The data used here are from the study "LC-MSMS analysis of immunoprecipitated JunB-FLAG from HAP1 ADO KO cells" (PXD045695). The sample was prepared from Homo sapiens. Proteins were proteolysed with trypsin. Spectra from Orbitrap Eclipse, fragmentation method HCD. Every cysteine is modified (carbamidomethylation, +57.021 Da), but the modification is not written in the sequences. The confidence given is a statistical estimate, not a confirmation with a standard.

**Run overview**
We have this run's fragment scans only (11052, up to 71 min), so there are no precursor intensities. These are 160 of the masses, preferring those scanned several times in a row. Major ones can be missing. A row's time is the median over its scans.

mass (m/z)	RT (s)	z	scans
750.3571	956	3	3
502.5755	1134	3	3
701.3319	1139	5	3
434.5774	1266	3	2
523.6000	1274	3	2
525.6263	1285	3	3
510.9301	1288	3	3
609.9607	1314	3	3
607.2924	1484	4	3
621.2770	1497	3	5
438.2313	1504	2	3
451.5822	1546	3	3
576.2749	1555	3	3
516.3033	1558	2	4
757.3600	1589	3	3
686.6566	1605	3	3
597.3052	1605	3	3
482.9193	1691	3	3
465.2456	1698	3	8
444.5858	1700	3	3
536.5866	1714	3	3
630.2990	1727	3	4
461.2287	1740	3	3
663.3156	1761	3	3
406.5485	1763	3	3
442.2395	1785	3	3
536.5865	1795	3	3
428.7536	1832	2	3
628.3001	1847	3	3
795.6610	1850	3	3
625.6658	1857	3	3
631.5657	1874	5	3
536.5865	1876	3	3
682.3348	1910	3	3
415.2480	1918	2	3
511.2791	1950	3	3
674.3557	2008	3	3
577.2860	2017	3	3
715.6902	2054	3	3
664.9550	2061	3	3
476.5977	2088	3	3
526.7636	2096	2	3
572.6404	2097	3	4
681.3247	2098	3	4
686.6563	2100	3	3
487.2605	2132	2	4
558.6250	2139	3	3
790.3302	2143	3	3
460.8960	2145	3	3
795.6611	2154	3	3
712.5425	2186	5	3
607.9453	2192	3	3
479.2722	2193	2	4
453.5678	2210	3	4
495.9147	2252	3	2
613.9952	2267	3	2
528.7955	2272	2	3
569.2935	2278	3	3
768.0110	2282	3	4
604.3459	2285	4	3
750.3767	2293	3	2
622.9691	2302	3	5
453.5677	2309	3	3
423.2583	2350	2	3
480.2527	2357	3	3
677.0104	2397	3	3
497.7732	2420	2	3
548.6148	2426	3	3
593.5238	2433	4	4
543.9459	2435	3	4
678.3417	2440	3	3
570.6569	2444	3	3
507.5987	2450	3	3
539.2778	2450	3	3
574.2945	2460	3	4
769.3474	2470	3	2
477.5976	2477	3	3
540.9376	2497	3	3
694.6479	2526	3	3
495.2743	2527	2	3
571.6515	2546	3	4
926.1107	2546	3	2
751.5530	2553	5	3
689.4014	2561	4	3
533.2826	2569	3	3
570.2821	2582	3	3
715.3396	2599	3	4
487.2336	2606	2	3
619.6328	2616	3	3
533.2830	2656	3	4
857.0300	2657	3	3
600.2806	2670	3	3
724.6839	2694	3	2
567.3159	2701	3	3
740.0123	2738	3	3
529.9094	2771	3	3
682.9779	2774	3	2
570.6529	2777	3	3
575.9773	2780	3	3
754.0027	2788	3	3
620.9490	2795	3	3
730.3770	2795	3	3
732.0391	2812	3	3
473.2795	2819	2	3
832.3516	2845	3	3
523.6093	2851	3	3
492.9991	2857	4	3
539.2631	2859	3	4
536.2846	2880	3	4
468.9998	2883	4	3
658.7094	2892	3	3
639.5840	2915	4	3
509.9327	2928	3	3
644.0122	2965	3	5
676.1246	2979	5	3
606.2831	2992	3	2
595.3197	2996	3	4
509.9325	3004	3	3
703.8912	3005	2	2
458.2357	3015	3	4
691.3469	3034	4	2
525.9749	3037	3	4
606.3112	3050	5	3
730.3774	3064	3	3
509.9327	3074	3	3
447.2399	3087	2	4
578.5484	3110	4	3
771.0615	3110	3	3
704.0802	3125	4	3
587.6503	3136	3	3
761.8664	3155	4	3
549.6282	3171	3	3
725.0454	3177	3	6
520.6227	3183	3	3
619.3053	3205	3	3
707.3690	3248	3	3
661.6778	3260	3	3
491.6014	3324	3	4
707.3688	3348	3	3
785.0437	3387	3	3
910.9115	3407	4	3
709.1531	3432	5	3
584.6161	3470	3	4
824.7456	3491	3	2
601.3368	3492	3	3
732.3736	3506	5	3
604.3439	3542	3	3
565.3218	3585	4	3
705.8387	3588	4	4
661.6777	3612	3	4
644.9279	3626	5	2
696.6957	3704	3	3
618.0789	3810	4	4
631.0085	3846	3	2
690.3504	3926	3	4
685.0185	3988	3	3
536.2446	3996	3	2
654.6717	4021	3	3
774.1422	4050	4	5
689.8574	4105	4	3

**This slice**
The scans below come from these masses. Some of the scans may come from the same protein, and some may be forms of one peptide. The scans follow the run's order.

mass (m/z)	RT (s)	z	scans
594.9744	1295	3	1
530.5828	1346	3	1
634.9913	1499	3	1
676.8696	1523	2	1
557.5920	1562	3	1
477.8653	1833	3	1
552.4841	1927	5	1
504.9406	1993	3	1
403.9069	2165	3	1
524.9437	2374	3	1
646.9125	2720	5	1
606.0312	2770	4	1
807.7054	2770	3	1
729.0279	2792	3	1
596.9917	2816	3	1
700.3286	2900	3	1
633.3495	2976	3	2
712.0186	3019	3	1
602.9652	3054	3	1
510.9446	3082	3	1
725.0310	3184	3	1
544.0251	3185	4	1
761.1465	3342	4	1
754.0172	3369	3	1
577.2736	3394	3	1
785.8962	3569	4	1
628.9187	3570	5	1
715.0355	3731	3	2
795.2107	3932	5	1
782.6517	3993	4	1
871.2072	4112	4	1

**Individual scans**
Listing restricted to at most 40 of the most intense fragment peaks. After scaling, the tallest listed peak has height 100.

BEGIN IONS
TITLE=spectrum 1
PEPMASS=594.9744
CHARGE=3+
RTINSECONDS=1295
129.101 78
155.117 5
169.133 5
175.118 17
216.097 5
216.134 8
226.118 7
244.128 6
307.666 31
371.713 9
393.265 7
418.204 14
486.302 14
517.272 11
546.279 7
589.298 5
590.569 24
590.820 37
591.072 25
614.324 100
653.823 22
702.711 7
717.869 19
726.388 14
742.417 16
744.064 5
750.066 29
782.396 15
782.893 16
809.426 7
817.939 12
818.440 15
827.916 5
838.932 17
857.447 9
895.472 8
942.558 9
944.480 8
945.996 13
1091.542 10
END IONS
Leading candidate: KNSTGSGHSAQELPTIR (toss-up, 60%)
Protein: Unconventional prefoldin RPB5 interactor 1 (URI1, O94763), if the peptide is right
Annotated peaks:
175.118  y1
486.302  y4
226.118  b2-17
827.916  y16^2+
589.298  precursor-17^3+

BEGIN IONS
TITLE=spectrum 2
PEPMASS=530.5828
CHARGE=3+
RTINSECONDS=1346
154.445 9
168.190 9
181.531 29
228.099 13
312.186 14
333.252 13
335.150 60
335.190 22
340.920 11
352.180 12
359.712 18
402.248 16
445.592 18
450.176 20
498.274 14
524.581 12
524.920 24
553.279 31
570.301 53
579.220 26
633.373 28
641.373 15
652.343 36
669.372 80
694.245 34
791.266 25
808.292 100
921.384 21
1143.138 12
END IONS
Leading candidate: QGRVEVLNDEDCR (near certain, 99%)
Protein: Nucleoredoxin (NXN, Q6DKJ4)
Annotated peaks:
808.292  y6
669.372  b6
335.150  y2
570.301  b5
652.343  b6-17
694.245  y5
553.279  b5-17
579.220  y4
791.266  y6-17
335.190  b6^2+
921.384  y7
450.176  y3
641.373  a6
524.581  precursor-18^3+

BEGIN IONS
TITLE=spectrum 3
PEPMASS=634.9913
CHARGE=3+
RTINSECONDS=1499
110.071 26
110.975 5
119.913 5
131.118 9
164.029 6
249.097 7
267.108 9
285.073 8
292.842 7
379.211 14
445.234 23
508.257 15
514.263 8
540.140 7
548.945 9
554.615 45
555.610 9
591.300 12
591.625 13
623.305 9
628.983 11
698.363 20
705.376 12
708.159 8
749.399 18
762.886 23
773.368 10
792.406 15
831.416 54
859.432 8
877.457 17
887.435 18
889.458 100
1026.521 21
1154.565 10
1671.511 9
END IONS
Leading candidate: LQHEAAVQHPSSIIGCR (near certain, 99%)
Protein: Queuosine-tRNA galactosyltransferase (B3GNTL1, Q67FW5)
Annotated peaks:
889.458  y8
831.416  y15^2+
554.615  y15^3+
110.071  imm H
762.886  y14^2+
445.234  y8^2+
1026.521  y9
698.363  y13^2+
749.399  b7
877.457  b8
508.257  b4
792.406  y7
379.211  b3
705.376  y6
267.108  internal-HE

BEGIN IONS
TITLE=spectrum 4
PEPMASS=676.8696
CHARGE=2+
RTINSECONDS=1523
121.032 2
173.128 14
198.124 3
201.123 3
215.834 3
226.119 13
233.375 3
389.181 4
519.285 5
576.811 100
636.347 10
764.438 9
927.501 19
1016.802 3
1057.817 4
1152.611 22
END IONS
Leading candidate: TVPQYKYAAGVR (very likely, 90%)
Protein: Polyadenylate-binding protein 1 (PABPC1, P11940)
Annotated peaks:
576.811  y10^2+
1152.611  y10
927.501  y8
173.128  a2
226.119  internal-PQ
636.347  y6
764.438  y7
389.181  internal-PQY
198.124  internal-PQ-28
201.123  b2

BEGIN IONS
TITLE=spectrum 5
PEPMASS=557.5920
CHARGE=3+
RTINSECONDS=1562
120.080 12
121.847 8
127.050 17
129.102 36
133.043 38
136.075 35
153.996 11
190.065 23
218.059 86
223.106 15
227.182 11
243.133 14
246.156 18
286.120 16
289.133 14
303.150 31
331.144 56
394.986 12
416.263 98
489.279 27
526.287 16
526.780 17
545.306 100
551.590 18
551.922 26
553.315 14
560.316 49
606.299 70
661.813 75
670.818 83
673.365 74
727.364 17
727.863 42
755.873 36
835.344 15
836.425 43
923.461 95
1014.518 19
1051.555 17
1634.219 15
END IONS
Leading candidate: CGIECKSYQEGLAR (near certain, 99%)
Protein: Protein AAR2 homolog (AAR2, Q9Y312)
Annotated peaks:
545.306  y5
416.263  y4
923.461  y8
218.059  b2
670.818  y11^2+
661.813  y11-18^2+
673.365  y6
606.299  y10^2+
331.144  b3
836.425  y7
133.043  a1
755.873  y13^2+
136.075  imm Y
303.150  a3
551.922  precursor-17^3+
190.065  a2
551.590  precursor-18^3+
246.156  y2
1051.555  y9
727.364  y12^2+
526.287  y9^2+
835.344  b7
289.133  internal-CK
243.133  internal-IE

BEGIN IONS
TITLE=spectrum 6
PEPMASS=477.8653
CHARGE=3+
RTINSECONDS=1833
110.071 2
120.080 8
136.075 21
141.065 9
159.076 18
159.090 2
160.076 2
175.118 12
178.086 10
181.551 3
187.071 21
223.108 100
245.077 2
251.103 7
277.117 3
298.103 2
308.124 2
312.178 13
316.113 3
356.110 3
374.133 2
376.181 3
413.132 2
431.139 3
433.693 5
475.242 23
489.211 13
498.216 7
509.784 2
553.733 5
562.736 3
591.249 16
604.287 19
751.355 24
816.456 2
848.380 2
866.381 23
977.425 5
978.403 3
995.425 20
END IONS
Leading candidate: SYGEEDFEYHR (near certain, 99%)
Protein: Anion exchange protein 2 (SLC4A2, P04920)
Annotated peaks:
223.108  a2
751.355  y5
866.381  y6
475.242  y3
187.071  internal-GE
136.075  imm Y
995.425  y7
604.287  y4
159.076  internal-GE-28
591.249  y9^2+
312.178  y2
489.211  y7-18^2+
175.118  y1
120.080  imm F
251.103  b2
498.216  y7^2+
553.733  y8-18^2+
433.693  y6^2+
978.403  y7-17
376.181  y5^2+
562.736  y8^2+
316.113  internal-GEE
277.117  internal-FE
431.139  internal-GEED
110.071  imm H
298.103  internal-GEE-18
308.124  b3
245.077  internal-ED

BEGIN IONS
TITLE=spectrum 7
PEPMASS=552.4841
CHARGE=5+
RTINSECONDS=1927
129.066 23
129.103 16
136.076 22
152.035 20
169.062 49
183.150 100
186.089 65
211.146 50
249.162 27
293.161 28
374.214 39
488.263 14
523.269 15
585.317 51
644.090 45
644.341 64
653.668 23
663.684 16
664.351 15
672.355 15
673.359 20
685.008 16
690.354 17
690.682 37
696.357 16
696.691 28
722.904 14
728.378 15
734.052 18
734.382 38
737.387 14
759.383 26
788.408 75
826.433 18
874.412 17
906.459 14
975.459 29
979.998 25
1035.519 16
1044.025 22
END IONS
Leading candidate: GQPIYIQFSNHKELKTDSSPNQAR (near certain, 99%)
Protein: Polypyrimidine tract-binding protein 1 (PTBP1, P26599)
Annotated peaks:
183.150  internal-PI-28
788.408  y20^3+
186.089  b2
585.317  y5
211.146  internal-PI
169.062  b2-17
374.214  y3
734.382  y19^3+ 13C
975.459  y9
293.161  y5^2+
696.691  b18^3+ 13C
759.383  y7
979.998  y17^2+
653.668  y17^3+
136.076  imm Y
1044.025  b18^2+
673.359  y12^2+
734.052  y19^3+
874.412  y8
696.357  b18^3+
1035.519  b18-17^2+
664.351  y12-18^2+
728.378  y13-18^2+
672.355  y6
906.459  y16^2+
488.263  y4
737.387  y13^2+

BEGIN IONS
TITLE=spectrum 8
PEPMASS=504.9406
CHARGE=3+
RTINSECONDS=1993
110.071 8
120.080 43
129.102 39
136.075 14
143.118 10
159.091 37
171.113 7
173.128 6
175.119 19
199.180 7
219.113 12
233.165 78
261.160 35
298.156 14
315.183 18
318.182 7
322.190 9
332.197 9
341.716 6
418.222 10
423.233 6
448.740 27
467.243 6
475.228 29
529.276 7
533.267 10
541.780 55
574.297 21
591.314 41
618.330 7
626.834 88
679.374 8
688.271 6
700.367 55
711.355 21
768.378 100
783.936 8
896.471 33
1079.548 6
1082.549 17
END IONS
Leading candidate: IFAVWKGHVGQDR (near certain, 99%)
Protein: Semaphorin-7A (SEMA7A, O75326)
Annotated peaks:
768.378  y7
626.834  y11^2+
233.165  a2
700.367  y12^2+
541.780  y9^2+
120.080  imm F
591.314  y10^2+
159.091  imm W
261.160  b2
896.471  y8
475.228  y4
448.740  y8^2+
574.297  y5
711.355  y6
175.119  y1
315.183  internal-WK
1082.549  y9
219.113  internal-FA
533.267  y9-17^2+
143.118  internal-AV-28
418.222  y11^3+
332.197  b3
110.071  imm H
171.113  internal-AV
318.182  internal-FAV

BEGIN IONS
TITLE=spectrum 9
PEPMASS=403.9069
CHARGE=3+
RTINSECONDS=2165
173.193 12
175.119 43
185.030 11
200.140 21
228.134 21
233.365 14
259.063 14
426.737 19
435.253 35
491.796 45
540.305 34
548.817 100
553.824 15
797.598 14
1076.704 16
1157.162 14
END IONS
Leading candidate: INLPRNIVDR (very likely, 90%)
Protein: Transcription initiation factor IIB (GTF2B, Q00403)
Annotated peaks:
548.817  y9^2+
491.796  y8^2+
175.119  y1
435.253  y7^2+
540.305  y9-17^2+
200.140  a2
228.134  b2
426.737  y7-17^2+

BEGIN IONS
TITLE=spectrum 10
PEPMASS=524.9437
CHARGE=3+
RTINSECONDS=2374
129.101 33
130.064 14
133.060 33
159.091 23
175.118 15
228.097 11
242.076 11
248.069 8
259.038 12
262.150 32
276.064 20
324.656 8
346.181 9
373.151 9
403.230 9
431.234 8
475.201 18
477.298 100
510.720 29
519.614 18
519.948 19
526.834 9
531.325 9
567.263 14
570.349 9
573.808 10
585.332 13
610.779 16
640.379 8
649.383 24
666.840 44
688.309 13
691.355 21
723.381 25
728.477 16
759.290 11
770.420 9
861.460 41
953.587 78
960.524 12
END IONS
Leading candidate: DCGTSVPQGLLKAAR (very likely, 90%)
Protein: Leucine-rich repeat-containing protein 40 (LRRC40, Q9H9A6)
Annotated peaks:
477.298  y9^2+
953.587  y9
649.383  y13^2+
276.064  b2
728.477  y7
175.118  y1
526.834  y10^2+
570.349  y11^2+
640.379  y13-18^2+
248.069  a2

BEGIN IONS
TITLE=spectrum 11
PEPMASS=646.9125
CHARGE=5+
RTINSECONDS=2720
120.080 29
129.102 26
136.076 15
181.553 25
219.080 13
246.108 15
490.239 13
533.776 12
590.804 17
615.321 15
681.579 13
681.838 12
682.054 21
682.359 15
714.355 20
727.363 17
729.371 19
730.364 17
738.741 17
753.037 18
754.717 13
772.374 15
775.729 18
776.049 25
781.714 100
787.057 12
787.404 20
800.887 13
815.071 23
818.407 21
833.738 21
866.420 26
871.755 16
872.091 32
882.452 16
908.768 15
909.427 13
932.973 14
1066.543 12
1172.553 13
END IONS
Leading candidate: TGSMLQNGVSDFETKSLTMHSIHNSQQPR (very likely, 90%)
Protein: Spermatogenesis-associated serine-rich protein 2 (SPATS2, Q86XZ4)
Annotated peaks:
781.714  y20^3+
872.091  y23^3+ 13C
120.080  imm F
866.420  y7
818.407  y14^2+
833.738  y22^3+
714.355  y18^3+
729.371  y6
882.452  y15^2+
871.755  y23^3+
246.108  b3
615.321  y5
932.973  y16^2+
219.080  internal-SM
490.239  b5
533.776  y9^2+
1066.543  y9

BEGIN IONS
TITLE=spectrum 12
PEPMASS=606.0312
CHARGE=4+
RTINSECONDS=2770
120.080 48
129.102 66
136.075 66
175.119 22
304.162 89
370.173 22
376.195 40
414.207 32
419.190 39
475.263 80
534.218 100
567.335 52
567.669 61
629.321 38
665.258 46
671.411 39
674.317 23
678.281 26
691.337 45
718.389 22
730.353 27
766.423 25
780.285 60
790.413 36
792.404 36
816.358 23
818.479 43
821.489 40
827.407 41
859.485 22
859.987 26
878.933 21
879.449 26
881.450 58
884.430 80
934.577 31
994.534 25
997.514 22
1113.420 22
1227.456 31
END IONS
Leading candidate: AKEFTNVYIKNFGEDMDDER (near certain, 99%)
Protein: Polyadenylate-binding protein 1 (PABPC1, P11940)
Annotated peaks:
534.218  y4
304.162  y2
136.075  imm Y
780.285  y6
120.080  imm F
665.258  y5
691.337  b6
419.190  y3
790.413  b7
1227.456  y10
678.281  y11^2+
674.317  b6-17
816.358  y13^2+
175.119  y1
1113.420  y9
878.933  b15^2+

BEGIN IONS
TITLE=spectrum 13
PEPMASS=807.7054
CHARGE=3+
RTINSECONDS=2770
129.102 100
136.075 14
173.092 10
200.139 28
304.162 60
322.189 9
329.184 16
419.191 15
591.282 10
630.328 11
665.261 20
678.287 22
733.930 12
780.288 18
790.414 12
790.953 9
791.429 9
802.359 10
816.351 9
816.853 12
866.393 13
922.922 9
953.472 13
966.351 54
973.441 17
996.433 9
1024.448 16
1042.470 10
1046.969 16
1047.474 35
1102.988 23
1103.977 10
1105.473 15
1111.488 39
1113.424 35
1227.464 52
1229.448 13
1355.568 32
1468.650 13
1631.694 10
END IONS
The same neutral mass as scan 12, at another charge and at about the same time. The peaks in common include scan 12's y2, y3, y5, y6, y9, y10, y11^2+ and y13^2+.
Leading candidate: AKEFTNVYIKNFGEDMDDER (near certain, 99%)
Protein: Polyadenylate-binding protein 1 (PABPC1, P11940)
Annotated peaks:
304.162  y2
966.351  y8
1227.464  y10
1111.488  y18^2+
1047.474  y17^2+ 13C
1113.424  y9
1355.568  y11
200.139  b2
1102.988  y18-17^2+
678.287  y11^2+
665.261  y5
780.288  y6
973.441  y16^2+
329.184  b3
1046.969  y17^2+
419.191  y3
136.075  imm Y
953.472  b8
1468.650  y12
790.414  b7
816.853  y13^2+ 13C
1631.694  y13
922.922  y15^2+
816.351  y13^2+

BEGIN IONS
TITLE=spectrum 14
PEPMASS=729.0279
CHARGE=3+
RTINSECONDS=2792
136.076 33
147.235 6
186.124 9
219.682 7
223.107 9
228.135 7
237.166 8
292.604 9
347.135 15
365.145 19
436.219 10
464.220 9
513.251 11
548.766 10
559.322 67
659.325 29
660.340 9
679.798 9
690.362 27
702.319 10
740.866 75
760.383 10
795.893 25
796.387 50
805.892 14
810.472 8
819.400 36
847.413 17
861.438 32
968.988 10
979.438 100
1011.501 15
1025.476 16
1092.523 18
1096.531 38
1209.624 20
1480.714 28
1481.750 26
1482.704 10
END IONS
Leading candidate: YSNVIQPSSFSKSTPWGGSR (very likely, 90%)
Protein: Nucleoporin NUP42 (NUP42, O15504)
Annotated peaks:
740.866  y14^2+
796.387  y15-17^2+
136.076  imm Y
861.438  y16^2+
659.325  y6
1480.714  y14
795.893  y15-18^2+
1209.624  y11
365.145  b3
847.413  y8
1011.501  y19^2+
347.135  b3-18
760.383  y7
436.219  a4
464.220  b4
223.107  a2
Looks chimeric with: LNEKNPDVDAICEMPSLSR, 3+, precursor 730.02. Ions: b2 228.135, y5 559.322, y6 690.362, y8 979.438, y9 1092.523, b10 1096.531

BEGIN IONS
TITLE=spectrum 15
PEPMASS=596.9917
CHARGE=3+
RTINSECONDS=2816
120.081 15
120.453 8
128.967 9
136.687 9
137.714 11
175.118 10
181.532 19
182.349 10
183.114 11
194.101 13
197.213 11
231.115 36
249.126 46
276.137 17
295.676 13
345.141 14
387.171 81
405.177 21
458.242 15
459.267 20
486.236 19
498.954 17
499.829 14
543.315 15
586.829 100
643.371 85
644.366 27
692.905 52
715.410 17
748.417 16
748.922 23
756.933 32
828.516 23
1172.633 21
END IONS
Leading candidate: EFQVISEQLQKNGLR (near certain, 99%)
Protein: Vasculin (GPBP1, Q86WP2)
Annotated peaks:
586.829  y10^2+
643.371  y11^2+
387.171  b3-18
692.905  y12^2+
249.126  a2
756.933  y13^2+
828.516  y7
748.922  y13-17^2+ 13C
1172.633  y10
405.177  b3
459.267  y4
486.236  b4-18
276.137  internal-FQ
715.410  y6
748.417  y13-17^2+
543.315  y9^2+
120.081  imm F
345.141  internal-SEQ
175.118  y1

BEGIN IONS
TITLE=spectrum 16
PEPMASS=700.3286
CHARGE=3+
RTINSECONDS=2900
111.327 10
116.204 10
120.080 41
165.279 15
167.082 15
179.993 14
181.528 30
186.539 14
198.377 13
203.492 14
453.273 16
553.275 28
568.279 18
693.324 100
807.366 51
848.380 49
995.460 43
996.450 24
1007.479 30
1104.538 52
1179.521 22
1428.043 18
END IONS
Leading candidate: KQFEAEDFPSLNPEYER (very likely, 90%)
Protein: Vasculin (GPBP1, Q86WP2)
Annotated peaks:
693.324  y5
1104.538  y9
807.366  y6
848.380  b7
995.460  b8
120.080  b2-18^2+
1007.479  y8
1179.521  b10

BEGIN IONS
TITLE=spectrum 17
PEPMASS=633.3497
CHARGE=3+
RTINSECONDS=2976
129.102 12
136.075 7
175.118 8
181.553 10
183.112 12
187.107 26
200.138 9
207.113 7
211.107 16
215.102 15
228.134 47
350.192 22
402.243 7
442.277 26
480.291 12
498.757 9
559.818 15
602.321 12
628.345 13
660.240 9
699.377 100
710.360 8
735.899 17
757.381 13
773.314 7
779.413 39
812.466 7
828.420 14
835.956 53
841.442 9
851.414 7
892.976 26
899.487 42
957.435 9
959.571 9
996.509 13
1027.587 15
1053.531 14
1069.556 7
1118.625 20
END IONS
Leading candidate: LNLSSNELKSLPAEINR (near certain, 99%)
Protein: Leucine-rich repeat-containing protein 40 (LRRC40, Q9H9A6)
Annotated peaks:
699.377  y6
835.956  y15^2+
228.134  b2
899.487  y8
779.413  y14^2+
892.976  y16^2+
350.192  y6^2+
735.899  y13^2+
211.107  b2-17
1027.587  y9
602.321  y5
200.138  a2
175.118  y1
402.243  y3
1069.556  b10-17
812.466  y7
Looks chimeric with: DCGGAAQLAGPAAEADPLGR, 3+, precursor 632.97. Ions: y4 442.277, b7 660.240, y7 757.381, y8 828.420, y10 996.509, y11 1053.531

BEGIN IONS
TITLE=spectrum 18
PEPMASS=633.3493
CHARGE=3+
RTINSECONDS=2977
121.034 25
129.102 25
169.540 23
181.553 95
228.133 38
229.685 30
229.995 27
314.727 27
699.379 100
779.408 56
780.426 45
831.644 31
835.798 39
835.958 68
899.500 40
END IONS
Same precursor as scan 17 and at about the same time. Shared peaks include that scan's b2, y6, y8, y14^2+ and y15^2+.
Leading candidate: LNLSSNELKSLPAEINR (very likely, 90%)
Protein: Leucine-rich repeat-containing protein 40 (LRRC40, Q9H9A6)
Annotated peaks:
699.379  y6
835.958  y15^2+
779.408  y14^2+
899.500  y8
228.133  b2

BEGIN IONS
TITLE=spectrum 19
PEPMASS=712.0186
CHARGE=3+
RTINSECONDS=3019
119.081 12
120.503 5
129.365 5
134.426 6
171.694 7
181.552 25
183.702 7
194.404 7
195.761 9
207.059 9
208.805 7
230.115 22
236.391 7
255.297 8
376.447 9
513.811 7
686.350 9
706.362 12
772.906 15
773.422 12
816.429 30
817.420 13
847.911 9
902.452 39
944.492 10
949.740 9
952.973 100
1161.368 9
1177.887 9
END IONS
Leading candidate: TQTGDSSSISSFSYREILR (toss-up, 60%)
Protein: GRIP1-associated protein 1 (GRIPAP1, Q4V328), if the peptide is right
Annotated peaks:
952.973  y17^2+
902.452  y16^2+
816.429  y14^2+
230.115  b2
772.906  y13^2+

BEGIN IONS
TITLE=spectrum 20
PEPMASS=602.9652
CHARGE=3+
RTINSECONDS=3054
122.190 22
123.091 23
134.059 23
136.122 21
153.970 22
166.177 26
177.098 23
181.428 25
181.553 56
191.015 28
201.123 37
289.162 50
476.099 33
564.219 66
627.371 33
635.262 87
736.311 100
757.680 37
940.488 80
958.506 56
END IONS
Leading candidate: EVFRLPTDLTACDNR (very likely, 90%)
Protein: NudC domain-containing protein 1 (NUDCD1, Q96RS6)
Annotated peaks:
736.311  y6
635.262  y5
940.488  b8-18
564.219  y4
958.506  b8
289.162  y2
201.123  a2
627.371  b5-18

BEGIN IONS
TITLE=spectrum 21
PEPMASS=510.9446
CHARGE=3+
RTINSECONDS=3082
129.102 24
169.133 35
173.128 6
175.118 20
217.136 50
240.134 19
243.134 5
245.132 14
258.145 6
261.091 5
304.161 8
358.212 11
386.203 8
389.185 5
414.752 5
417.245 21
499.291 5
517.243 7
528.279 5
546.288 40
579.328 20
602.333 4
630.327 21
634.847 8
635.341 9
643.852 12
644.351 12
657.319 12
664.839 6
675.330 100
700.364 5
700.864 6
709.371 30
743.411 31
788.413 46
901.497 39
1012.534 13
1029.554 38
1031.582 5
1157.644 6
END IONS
Leading candidate: IMEKQLLEELER (near certain, 99%)
Protein: Arginine and glutamate-rich protein 1 (ARGLU1, Q9NWB6)
Annotated peaks:
675.330  y5
217.136  a2
788.413  y6
546.288  y4
901.497  y7
1029.554  y8
743.411  b6
709.371  y11^2+
417.245  y3
630.327  b5
175.118  y1
579.328  y9^2+
240.134  internal-EK-18
245.132  b2
1012.534  y8-17
644.351  y10^2+ 13C
657.319  y5-18
643.852  y10^2+
635.341  y10-17^2+
386.203  internal-EKQ
304.161  y2
634.847  y10-18^2+
517.243  internal-MEKQ
258.145  internal-EK
700.864  y11-18^2+ 13C
1157.644  y9
243.134  internal-LE
389.185  internal-MEK
528.279  y4-18
261.091  internal-ME
700.364  y11-18^2+
602.333  a5

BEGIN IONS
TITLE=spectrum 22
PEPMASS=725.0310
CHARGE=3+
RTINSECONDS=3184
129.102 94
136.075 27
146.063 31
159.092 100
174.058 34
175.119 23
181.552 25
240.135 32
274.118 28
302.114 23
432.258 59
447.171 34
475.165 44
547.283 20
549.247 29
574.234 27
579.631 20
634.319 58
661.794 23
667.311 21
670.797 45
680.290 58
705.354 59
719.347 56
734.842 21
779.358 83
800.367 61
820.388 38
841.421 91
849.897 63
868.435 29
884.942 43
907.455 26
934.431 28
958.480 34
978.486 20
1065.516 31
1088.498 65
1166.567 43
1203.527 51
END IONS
Leading candidate: KEFSPFGTITSAKVMMEGGR (near certain, 99%)
Protein: Polyadenylate-binding protein 1 (PABPC1, P11940)
Annotated peaks:
841.421  y16^2+
779.358  y7
680.290  y6
719.347  precursor-17^3+
1166.567  y11
884.942  y17^2+
958.480  y18^2+
240.135  b2-18
1065.516  y10
549.247  y5
907.455  y8
175.119  y1
978.486  y9

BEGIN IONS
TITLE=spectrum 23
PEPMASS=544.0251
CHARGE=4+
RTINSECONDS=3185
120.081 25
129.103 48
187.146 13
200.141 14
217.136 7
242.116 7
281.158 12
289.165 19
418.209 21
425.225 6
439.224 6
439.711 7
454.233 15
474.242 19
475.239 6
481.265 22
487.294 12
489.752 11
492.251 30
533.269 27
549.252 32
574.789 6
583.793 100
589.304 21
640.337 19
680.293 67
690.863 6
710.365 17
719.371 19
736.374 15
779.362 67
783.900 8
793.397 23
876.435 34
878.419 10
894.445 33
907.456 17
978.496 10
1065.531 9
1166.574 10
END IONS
The same neutral mass as scan 22, in a different charge state and at about the same time. Shared peaks include that scan's y5, y6, y7, y8, y9, y10 and y11.
Leading candidate: KEFSPFGTITSAKVMMEGGR (near certain, 99%)
Protein: Polyadenylate-binding protein 1 (PABPC1, P11940)
Annotated peaks:
583.793  y11^2+
680.293  y6
779.362  y7
876.435  b8-18
894.445  b8
549.252  y5
492.251  b4
533.269  y10^2+
120.081  imm F
793.397  b7
589.304  b5
418.209  y4
719.371  y14^2+
289.165  y3
474.242  b4-18
640.337  y12^2+
907.456  y8
710.365  y14-18^2+
736.374  b6
454.233  y8^2+
200.141  internal-AK
489.752  y9^2+
978.496  y9
1166.574  y11
1065.531  y10
783.900  y15-18^2+
574.789  y11-18^2+
690.863  y13^2+

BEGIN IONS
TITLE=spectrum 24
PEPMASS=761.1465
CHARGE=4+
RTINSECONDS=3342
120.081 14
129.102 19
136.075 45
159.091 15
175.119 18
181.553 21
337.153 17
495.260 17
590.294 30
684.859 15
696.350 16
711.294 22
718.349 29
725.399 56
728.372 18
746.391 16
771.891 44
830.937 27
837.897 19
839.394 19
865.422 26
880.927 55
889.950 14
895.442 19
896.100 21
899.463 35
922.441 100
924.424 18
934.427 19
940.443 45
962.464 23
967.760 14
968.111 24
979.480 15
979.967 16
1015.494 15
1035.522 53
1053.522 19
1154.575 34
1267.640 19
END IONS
Leading candidate: QVGQVAKQQVASLETNDPILGFQATNER (toss-up, 60%)
Protein: NudC domain-containing protein 1 (NUDCD1, Q96RS6), if the peptide is right
Annotated peaks:
922.441  y8
725.399  b14-17^2+
1035.522  y9
590.294  y5
718.349  y6
865.422  y7
175.119  y1
495.260  b5-17
979.967  y18-17^2+
979.480  y18-18^2+
120.081  imm F
889.950  b17-18^2+

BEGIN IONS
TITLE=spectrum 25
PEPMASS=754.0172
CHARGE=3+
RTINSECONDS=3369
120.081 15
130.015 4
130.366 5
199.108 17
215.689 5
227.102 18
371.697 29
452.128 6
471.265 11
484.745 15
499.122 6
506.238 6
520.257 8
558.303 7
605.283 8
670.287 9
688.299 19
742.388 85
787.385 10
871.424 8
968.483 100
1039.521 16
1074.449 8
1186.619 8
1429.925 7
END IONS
Leading candidate: SAMDSPVPASMFAPEPSSPGAAR (very likely, 90%)
Protein: GTP-binding protein 1 (GTPBP1, O00178)
Annotated peaks:
968.483  y10
742.388  y8
371.697  y8^2+
688.299  b7
227.102  internal-PE
199.108  internal-PE-28
1039.521  y11
484.745  y10^2+
120.081  imm F
471.265  y5
670.287  b7-18
871.424  y9
558.303  y6

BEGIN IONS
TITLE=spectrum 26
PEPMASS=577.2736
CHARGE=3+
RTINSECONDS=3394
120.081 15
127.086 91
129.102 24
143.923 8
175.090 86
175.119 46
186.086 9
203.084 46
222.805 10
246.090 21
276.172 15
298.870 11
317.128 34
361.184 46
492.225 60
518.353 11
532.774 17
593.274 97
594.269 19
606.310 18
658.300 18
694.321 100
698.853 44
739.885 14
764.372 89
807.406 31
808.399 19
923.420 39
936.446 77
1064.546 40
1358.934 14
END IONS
Leading candidate: AMMNAFKEITTMADR (near certain, 99%)
Protein: Transcription initiation factor IIB (GTF2B, Q00403)
Annotated peaks:
694.321  y6
593.274  y5
764.372  y13^2+
175.090  a2
936.446  y8
492.225  y4
175.119  y1
361.184  y3
203.084  b2
698.853  y12^2+
1064.546  y9
923.420  b8
317.128  internal-MNA
807.406  y7
246.090  internal-MN
606.310  y10^2+
532.774  y9^2+
276.172  internal-FK
120.081  imm F
186.086  internal-NA

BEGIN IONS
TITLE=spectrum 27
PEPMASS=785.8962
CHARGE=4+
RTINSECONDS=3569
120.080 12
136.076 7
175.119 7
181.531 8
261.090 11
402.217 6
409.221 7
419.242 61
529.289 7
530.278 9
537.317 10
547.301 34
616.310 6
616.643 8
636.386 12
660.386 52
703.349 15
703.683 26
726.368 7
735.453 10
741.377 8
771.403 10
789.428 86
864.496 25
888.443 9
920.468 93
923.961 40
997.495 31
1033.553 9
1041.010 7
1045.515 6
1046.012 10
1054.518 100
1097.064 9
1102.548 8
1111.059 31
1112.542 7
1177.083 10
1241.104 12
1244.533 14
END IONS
Leading candidate: GTIHKVVEPGEQEHSFAFNIMEIQPFR (near certain, 99%)
Protein: Semaphorin-7A (SEMA7A, O75326)
Annotated peaks:
1054.518  b19^2+
920.468  y7
789.428  y6
419.242  y3
660.386  y5
923.961  b17^2+
547.301  y4
1111.059  b20^2+
997.495  b18^2+
703.683  b19^3+ 13C
864.496  b8
703.349  b19^3+
1241.104  b22^2+
120.080  imm F
636.386  b6
261.090  internal-ME
735.453  b7
537.317  b5
1046.012  b19-17^2+
888.443  b16^2+
1033.553  y8
530.278  y4-17
1102.548  b20-17^2+
616.643  b17^3+ 13C
175.119  y1
529.289  y4-18
409.221  b4
402.217  y3-17
1045.515  b19-18^2+
616.310  b17^3+

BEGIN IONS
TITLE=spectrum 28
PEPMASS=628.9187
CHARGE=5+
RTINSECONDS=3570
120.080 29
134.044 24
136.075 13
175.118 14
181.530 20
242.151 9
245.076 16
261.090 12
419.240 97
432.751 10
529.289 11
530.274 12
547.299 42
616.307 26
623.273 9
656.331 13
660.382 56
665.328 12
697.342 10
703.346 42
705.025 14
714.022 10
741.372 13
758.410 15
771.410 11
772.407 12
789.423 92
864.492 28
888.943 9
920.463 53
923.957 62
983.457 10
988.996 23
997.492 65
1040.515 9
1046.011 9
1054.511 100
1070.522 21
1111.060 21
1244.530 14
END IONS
Same neutral mass as scan 27, in a different charge state and at about the same time. The peaks in common include that scan's b19^3+, b20^2+, y1, y3, y4, y5, y6 and y7.
Leading candidate: GTIHKVVEPGEQEHSFAFNIMEIQPFR (very likely, 90%)
Protein: Semaphorin-7A (SEMA7A, O75326)
Annotated peaks:
1054.511  b19^2+
419.240  y3
789.423  y6
997.492  b18^2+
923.957  b17^2+
660.382  y5
920.463  y7
547.299  y4
703.346  b19^3+
120.080  imm F
864.492  b8
616.307  b17^3+
1111.060  b20^2+
175.118  y1
530.274  y4-17
261.090  internal-ME
665.328  b18^3+
771.410  y6-18
529.289  y4-18
432.751  b8^2+
242.151  internal-IQ

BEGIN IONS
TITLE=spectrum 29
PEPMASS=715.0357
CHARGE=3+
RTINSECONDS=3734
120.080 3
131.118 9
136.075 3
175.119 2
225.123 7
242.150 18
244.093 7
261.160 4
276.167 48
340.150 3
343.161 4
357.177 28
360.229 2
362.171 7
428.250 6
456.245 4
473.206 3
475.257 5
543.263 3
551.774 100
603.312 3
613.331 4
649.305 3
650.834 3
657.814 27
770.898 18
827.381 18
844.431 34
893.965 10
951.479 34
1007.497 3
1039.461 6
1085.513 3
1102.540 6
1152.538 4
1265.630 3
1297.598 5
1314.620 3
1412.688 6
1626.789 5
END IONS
Leading candidate: LQDVFLLPDPSGQWRDTR (very likely, 90%)
Protein: Semaphorin-7A (SEMA7A, O75326)
Annotated peaks:
551.774  y9^2+
276.167  y2
951.479  y16^2+
844.431  y14^2+
357.177  b3
657.814  y11^2+
770.898  y13^2+
242.150  b2
893.965  y15^2+
244.093  internal-QD
362.171  internal-DVF
225.123  b2-17
1102.540  y9
428.250  a4
475.257  internal-DVFL
1297.598  y11-17
261.160  internal-FL
456.245  b4
343.161  internal-QDV
1314.620  y11
1085.513  y9-17
649.305  y11-17^2+
603.312  b5
543.263  y9-17^2+
120.080  imm F
340.150  b3-17
175.119  y1
360.229  internal-VFL

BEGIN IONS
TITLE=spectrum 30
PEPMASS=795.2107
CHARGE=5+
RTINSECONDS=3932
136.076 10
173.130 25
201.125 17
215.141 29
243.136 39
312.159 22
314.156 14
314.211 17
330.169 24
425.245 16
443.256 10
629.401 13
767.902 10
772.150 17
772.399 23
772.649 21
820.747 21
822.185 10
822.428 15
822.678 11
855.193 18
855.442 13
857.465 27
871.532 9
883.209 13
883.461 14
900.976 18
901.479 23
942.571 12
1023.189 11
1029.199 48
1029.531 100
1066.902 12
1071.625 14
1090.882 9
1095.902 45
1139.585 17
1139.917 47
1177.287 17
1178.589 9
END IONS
Leading candidate: IESILMSLPLTARWEYMHSPSENSKEAEILEVLR (very likely, 90%)
Protein: Oxygen-dependent coproporphyrinogen-III oxidase, mitochondrial (CPOX, P36551)
Annotated peaks:
1029.531  y26^3+ 13C
1029.199  y26^3+
1139.917  y29^3+ 13C
1095.902  y28^3+
243.136  b2
215.141  a2
857.465  y15^2+
173.130  internal-SI-28
330.169  b3
901.479  y16^2+ 13C
312.159  b3-18
900.976  y16^2+
1139.585  y29^3+
1177.287  y30^3+
314.211  internal-SIL
201.125  internal-SI
425.245  b4-18
1071.625  y9
629.401  y5
1066.902  y27^3+
942.571  y8
443.256  b4
136.076  imm Y
1178.589  b20^2+
871.532  y7

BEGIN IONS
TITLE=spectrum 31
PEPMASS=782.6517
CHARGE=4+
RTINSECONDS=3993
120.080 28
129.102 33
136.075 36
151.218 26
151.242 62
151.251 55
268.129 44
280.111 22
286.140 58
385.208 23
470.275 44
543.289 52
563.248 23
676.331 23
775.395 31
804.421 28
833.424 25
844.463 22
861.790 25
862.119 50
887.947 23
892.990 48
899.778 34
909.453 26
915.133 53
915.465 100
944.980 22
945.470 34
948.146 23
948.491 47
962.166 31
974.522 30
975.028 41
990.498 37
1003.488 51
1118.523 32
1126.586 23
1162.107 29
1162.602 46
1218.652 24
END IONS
Leading candidate: SGVLQRLQDELSDVIDIKDPDFTPAAER (toss-up, 60%)
Protein: Protein SHQ1 homolog (SHQ1, Q6PI26), if the peptide is right
Annotated peaks:
543.289  y5
1003.488  y9
1118.523  y10
962.166  y25^3+
120.080  imm F
1126.586  b10
944.980  y17^2+

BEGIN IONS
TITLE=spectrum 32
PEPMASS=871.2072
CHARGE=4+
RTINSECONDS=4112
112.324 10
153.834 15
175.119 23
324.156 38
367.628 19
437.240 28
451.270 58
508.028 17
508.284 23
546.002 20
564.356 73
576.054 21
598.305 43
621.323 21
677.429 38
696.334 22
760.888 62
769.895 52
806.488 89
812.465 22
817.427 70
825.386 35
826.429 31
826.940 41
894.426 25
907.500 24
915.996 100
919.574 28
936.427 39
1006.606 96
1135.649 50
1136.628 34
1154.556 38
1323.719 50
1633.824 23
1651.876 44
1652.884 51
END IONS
Leading candidate: LKHLDCNSNLLETIPPELAGMESLELLYLR (very likely, 90%)
Protein: Leucine-rich repeat-containing protein 40 (LRRC40, Q9H9A6)
Annotated peaks:
915.996  y16^2+
1006.606  y8
806.488  y6
564.356  y4
817.427  b14-18^2+
760.888  b13-18^2+
451.270  y3
769.895  b13^2+
1652.884  b14 13C
1323.719  y11
1135.649  y9
1651.876  b14
598.305  b10^2+
826.429  b14^2+
919.574  y7
175.119  y1
508.284  internal-PPELA

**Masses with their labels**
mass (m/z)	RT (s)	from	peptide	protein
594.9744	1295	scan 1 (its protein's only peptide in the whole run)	KNSTGSGHSAQELPTIR (uncertain)	URI1, if the peptide is right (rests on one peptide)
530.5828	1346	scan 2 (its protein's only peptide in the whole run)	QGRVEVLNDEDCR	NXN (rests on one peptide)
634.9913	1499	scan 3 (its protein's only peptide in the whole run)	LQHEAAVQHPSSIIGCR	B3GNTL1 (rests on one peptide)
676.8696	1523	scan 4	TVPQYKYAAGVR	PABPC1
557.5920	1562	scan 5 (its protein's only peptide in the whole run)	CGIECKSYQEGLAR	AAR2 (rests on one peptide)
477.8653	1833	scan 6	SYGEEDFEYHR	SLC4A2
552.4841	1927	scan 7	GQPIYIQFSNHKELKTDSSPNQAR	PTBP1
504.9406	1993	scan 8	IFAVWKGHVGQDR	SEMA7A
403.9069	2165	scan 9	INLPRNIVDR	GTF2B
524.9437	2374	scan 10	DCGTSVPQGLLKAAR	LRRC40
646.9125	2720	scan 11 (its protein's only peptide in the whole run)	TGSMLQNGVSDFETKSLTMHSIHNSQQPR	SPATS2 (rests on one peptide)
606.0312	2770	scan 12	AKEFTNVYIKNFGEDMDDER	PABPC1
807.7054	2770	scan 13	AKEFTNVYIKNFGEDMDDER	PABPC1
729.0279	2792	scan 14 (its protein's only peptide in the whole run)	YSNVIQPSSFSKSTPWGGSR	NUP42 (rests on one peptide)
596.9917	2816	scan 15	EFQVISEQLQKNGLR	GPBP1
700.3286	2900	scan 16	KQFEAEDFPSLNPEYER	GPBP1
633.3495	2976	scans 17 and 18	LNLSSNELKSLPAEINR	LRRC40
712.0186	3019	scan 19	TQTGDSSSISSFSYREILR (uncertain)	GRIPAP1, if the peptide is right
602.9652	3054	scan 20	EVFRLPTDLTACDNR	NUDCD1
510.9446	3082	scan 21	IMEKQLLEELER	ARGLU1
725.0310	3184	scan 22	KEFSPFGTITSAKVMMEGGR	PABPC1
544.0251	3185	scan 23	KEFSPFGTITSAKVMMEGGR	PABPC1
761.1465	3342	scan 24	QVGQVAKQQVASLETNDPILGFQATNER (uncertain)	NUDCD1, if the peptide is right
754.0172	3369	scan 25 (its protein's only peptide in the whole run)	SAMDSPVPASMFAPEPSSPGAAR	GTPBP1 (rests on one peptide)
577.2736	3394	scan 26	AMMNAFKEITTMADR	GTF2B
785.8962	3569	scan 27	GTIHKVVEPGEQEHSFAFNIMEIQPFR	SEMA7A
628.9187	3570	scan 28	GTIHKVVEPGEQEHSFAFNIMEIQPFR	SEMA7A
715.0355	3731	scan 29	LQDVFLLPDPSGQWRDTR	SEMA7A
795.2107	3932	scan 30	IESILMSLPLTARWEYMHSPSENSKEAEILEVLR	CPOX
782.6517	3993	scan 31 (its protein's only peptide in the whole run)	SGVLQRLQDELSDVIDIKDPDFTPAAER (uncertain)	SHQ1, if the peptide is right (rests on one peptide)
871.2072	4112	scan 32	LKHLDCNSNLLETIPPELAGMESLELLYLR	LRRC40

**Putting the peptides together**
- Scans 4, 12, 13, 22 and 23: 3 peptides of Polyadenylate-binding protein 1 (PABPC1, P11940). These scans cover residues 187-206, 312-331 and 507-518 of its 636 residues.
- Scans 8, 27, 28 and 29: 3 peptides of Semaphorin-7A (SEMA7A, O75326). These scans cover residues 54-66, 303-320 and 434-460 of its 666 residues.
- Scans 9 and 26: 2 peptides of Transcription initiation factor IIB (GTF2B, Q00403). These scans cover residues 113-137 of its 316 residues.
- Scans 10, 17, 18 and 32: 3 peptides of Leucine-rich repeat-containing protein 40 (LRRC40, Q9H9A6). These scans cover residues 22-36, 202-218 and 222-251 of its 602 residues.
- Scans 15 and 16: 2 peptides of Vasculin (GPBP1, Q86WP2). These scans cover residues 130-146 and 414-428 of its 473 residues.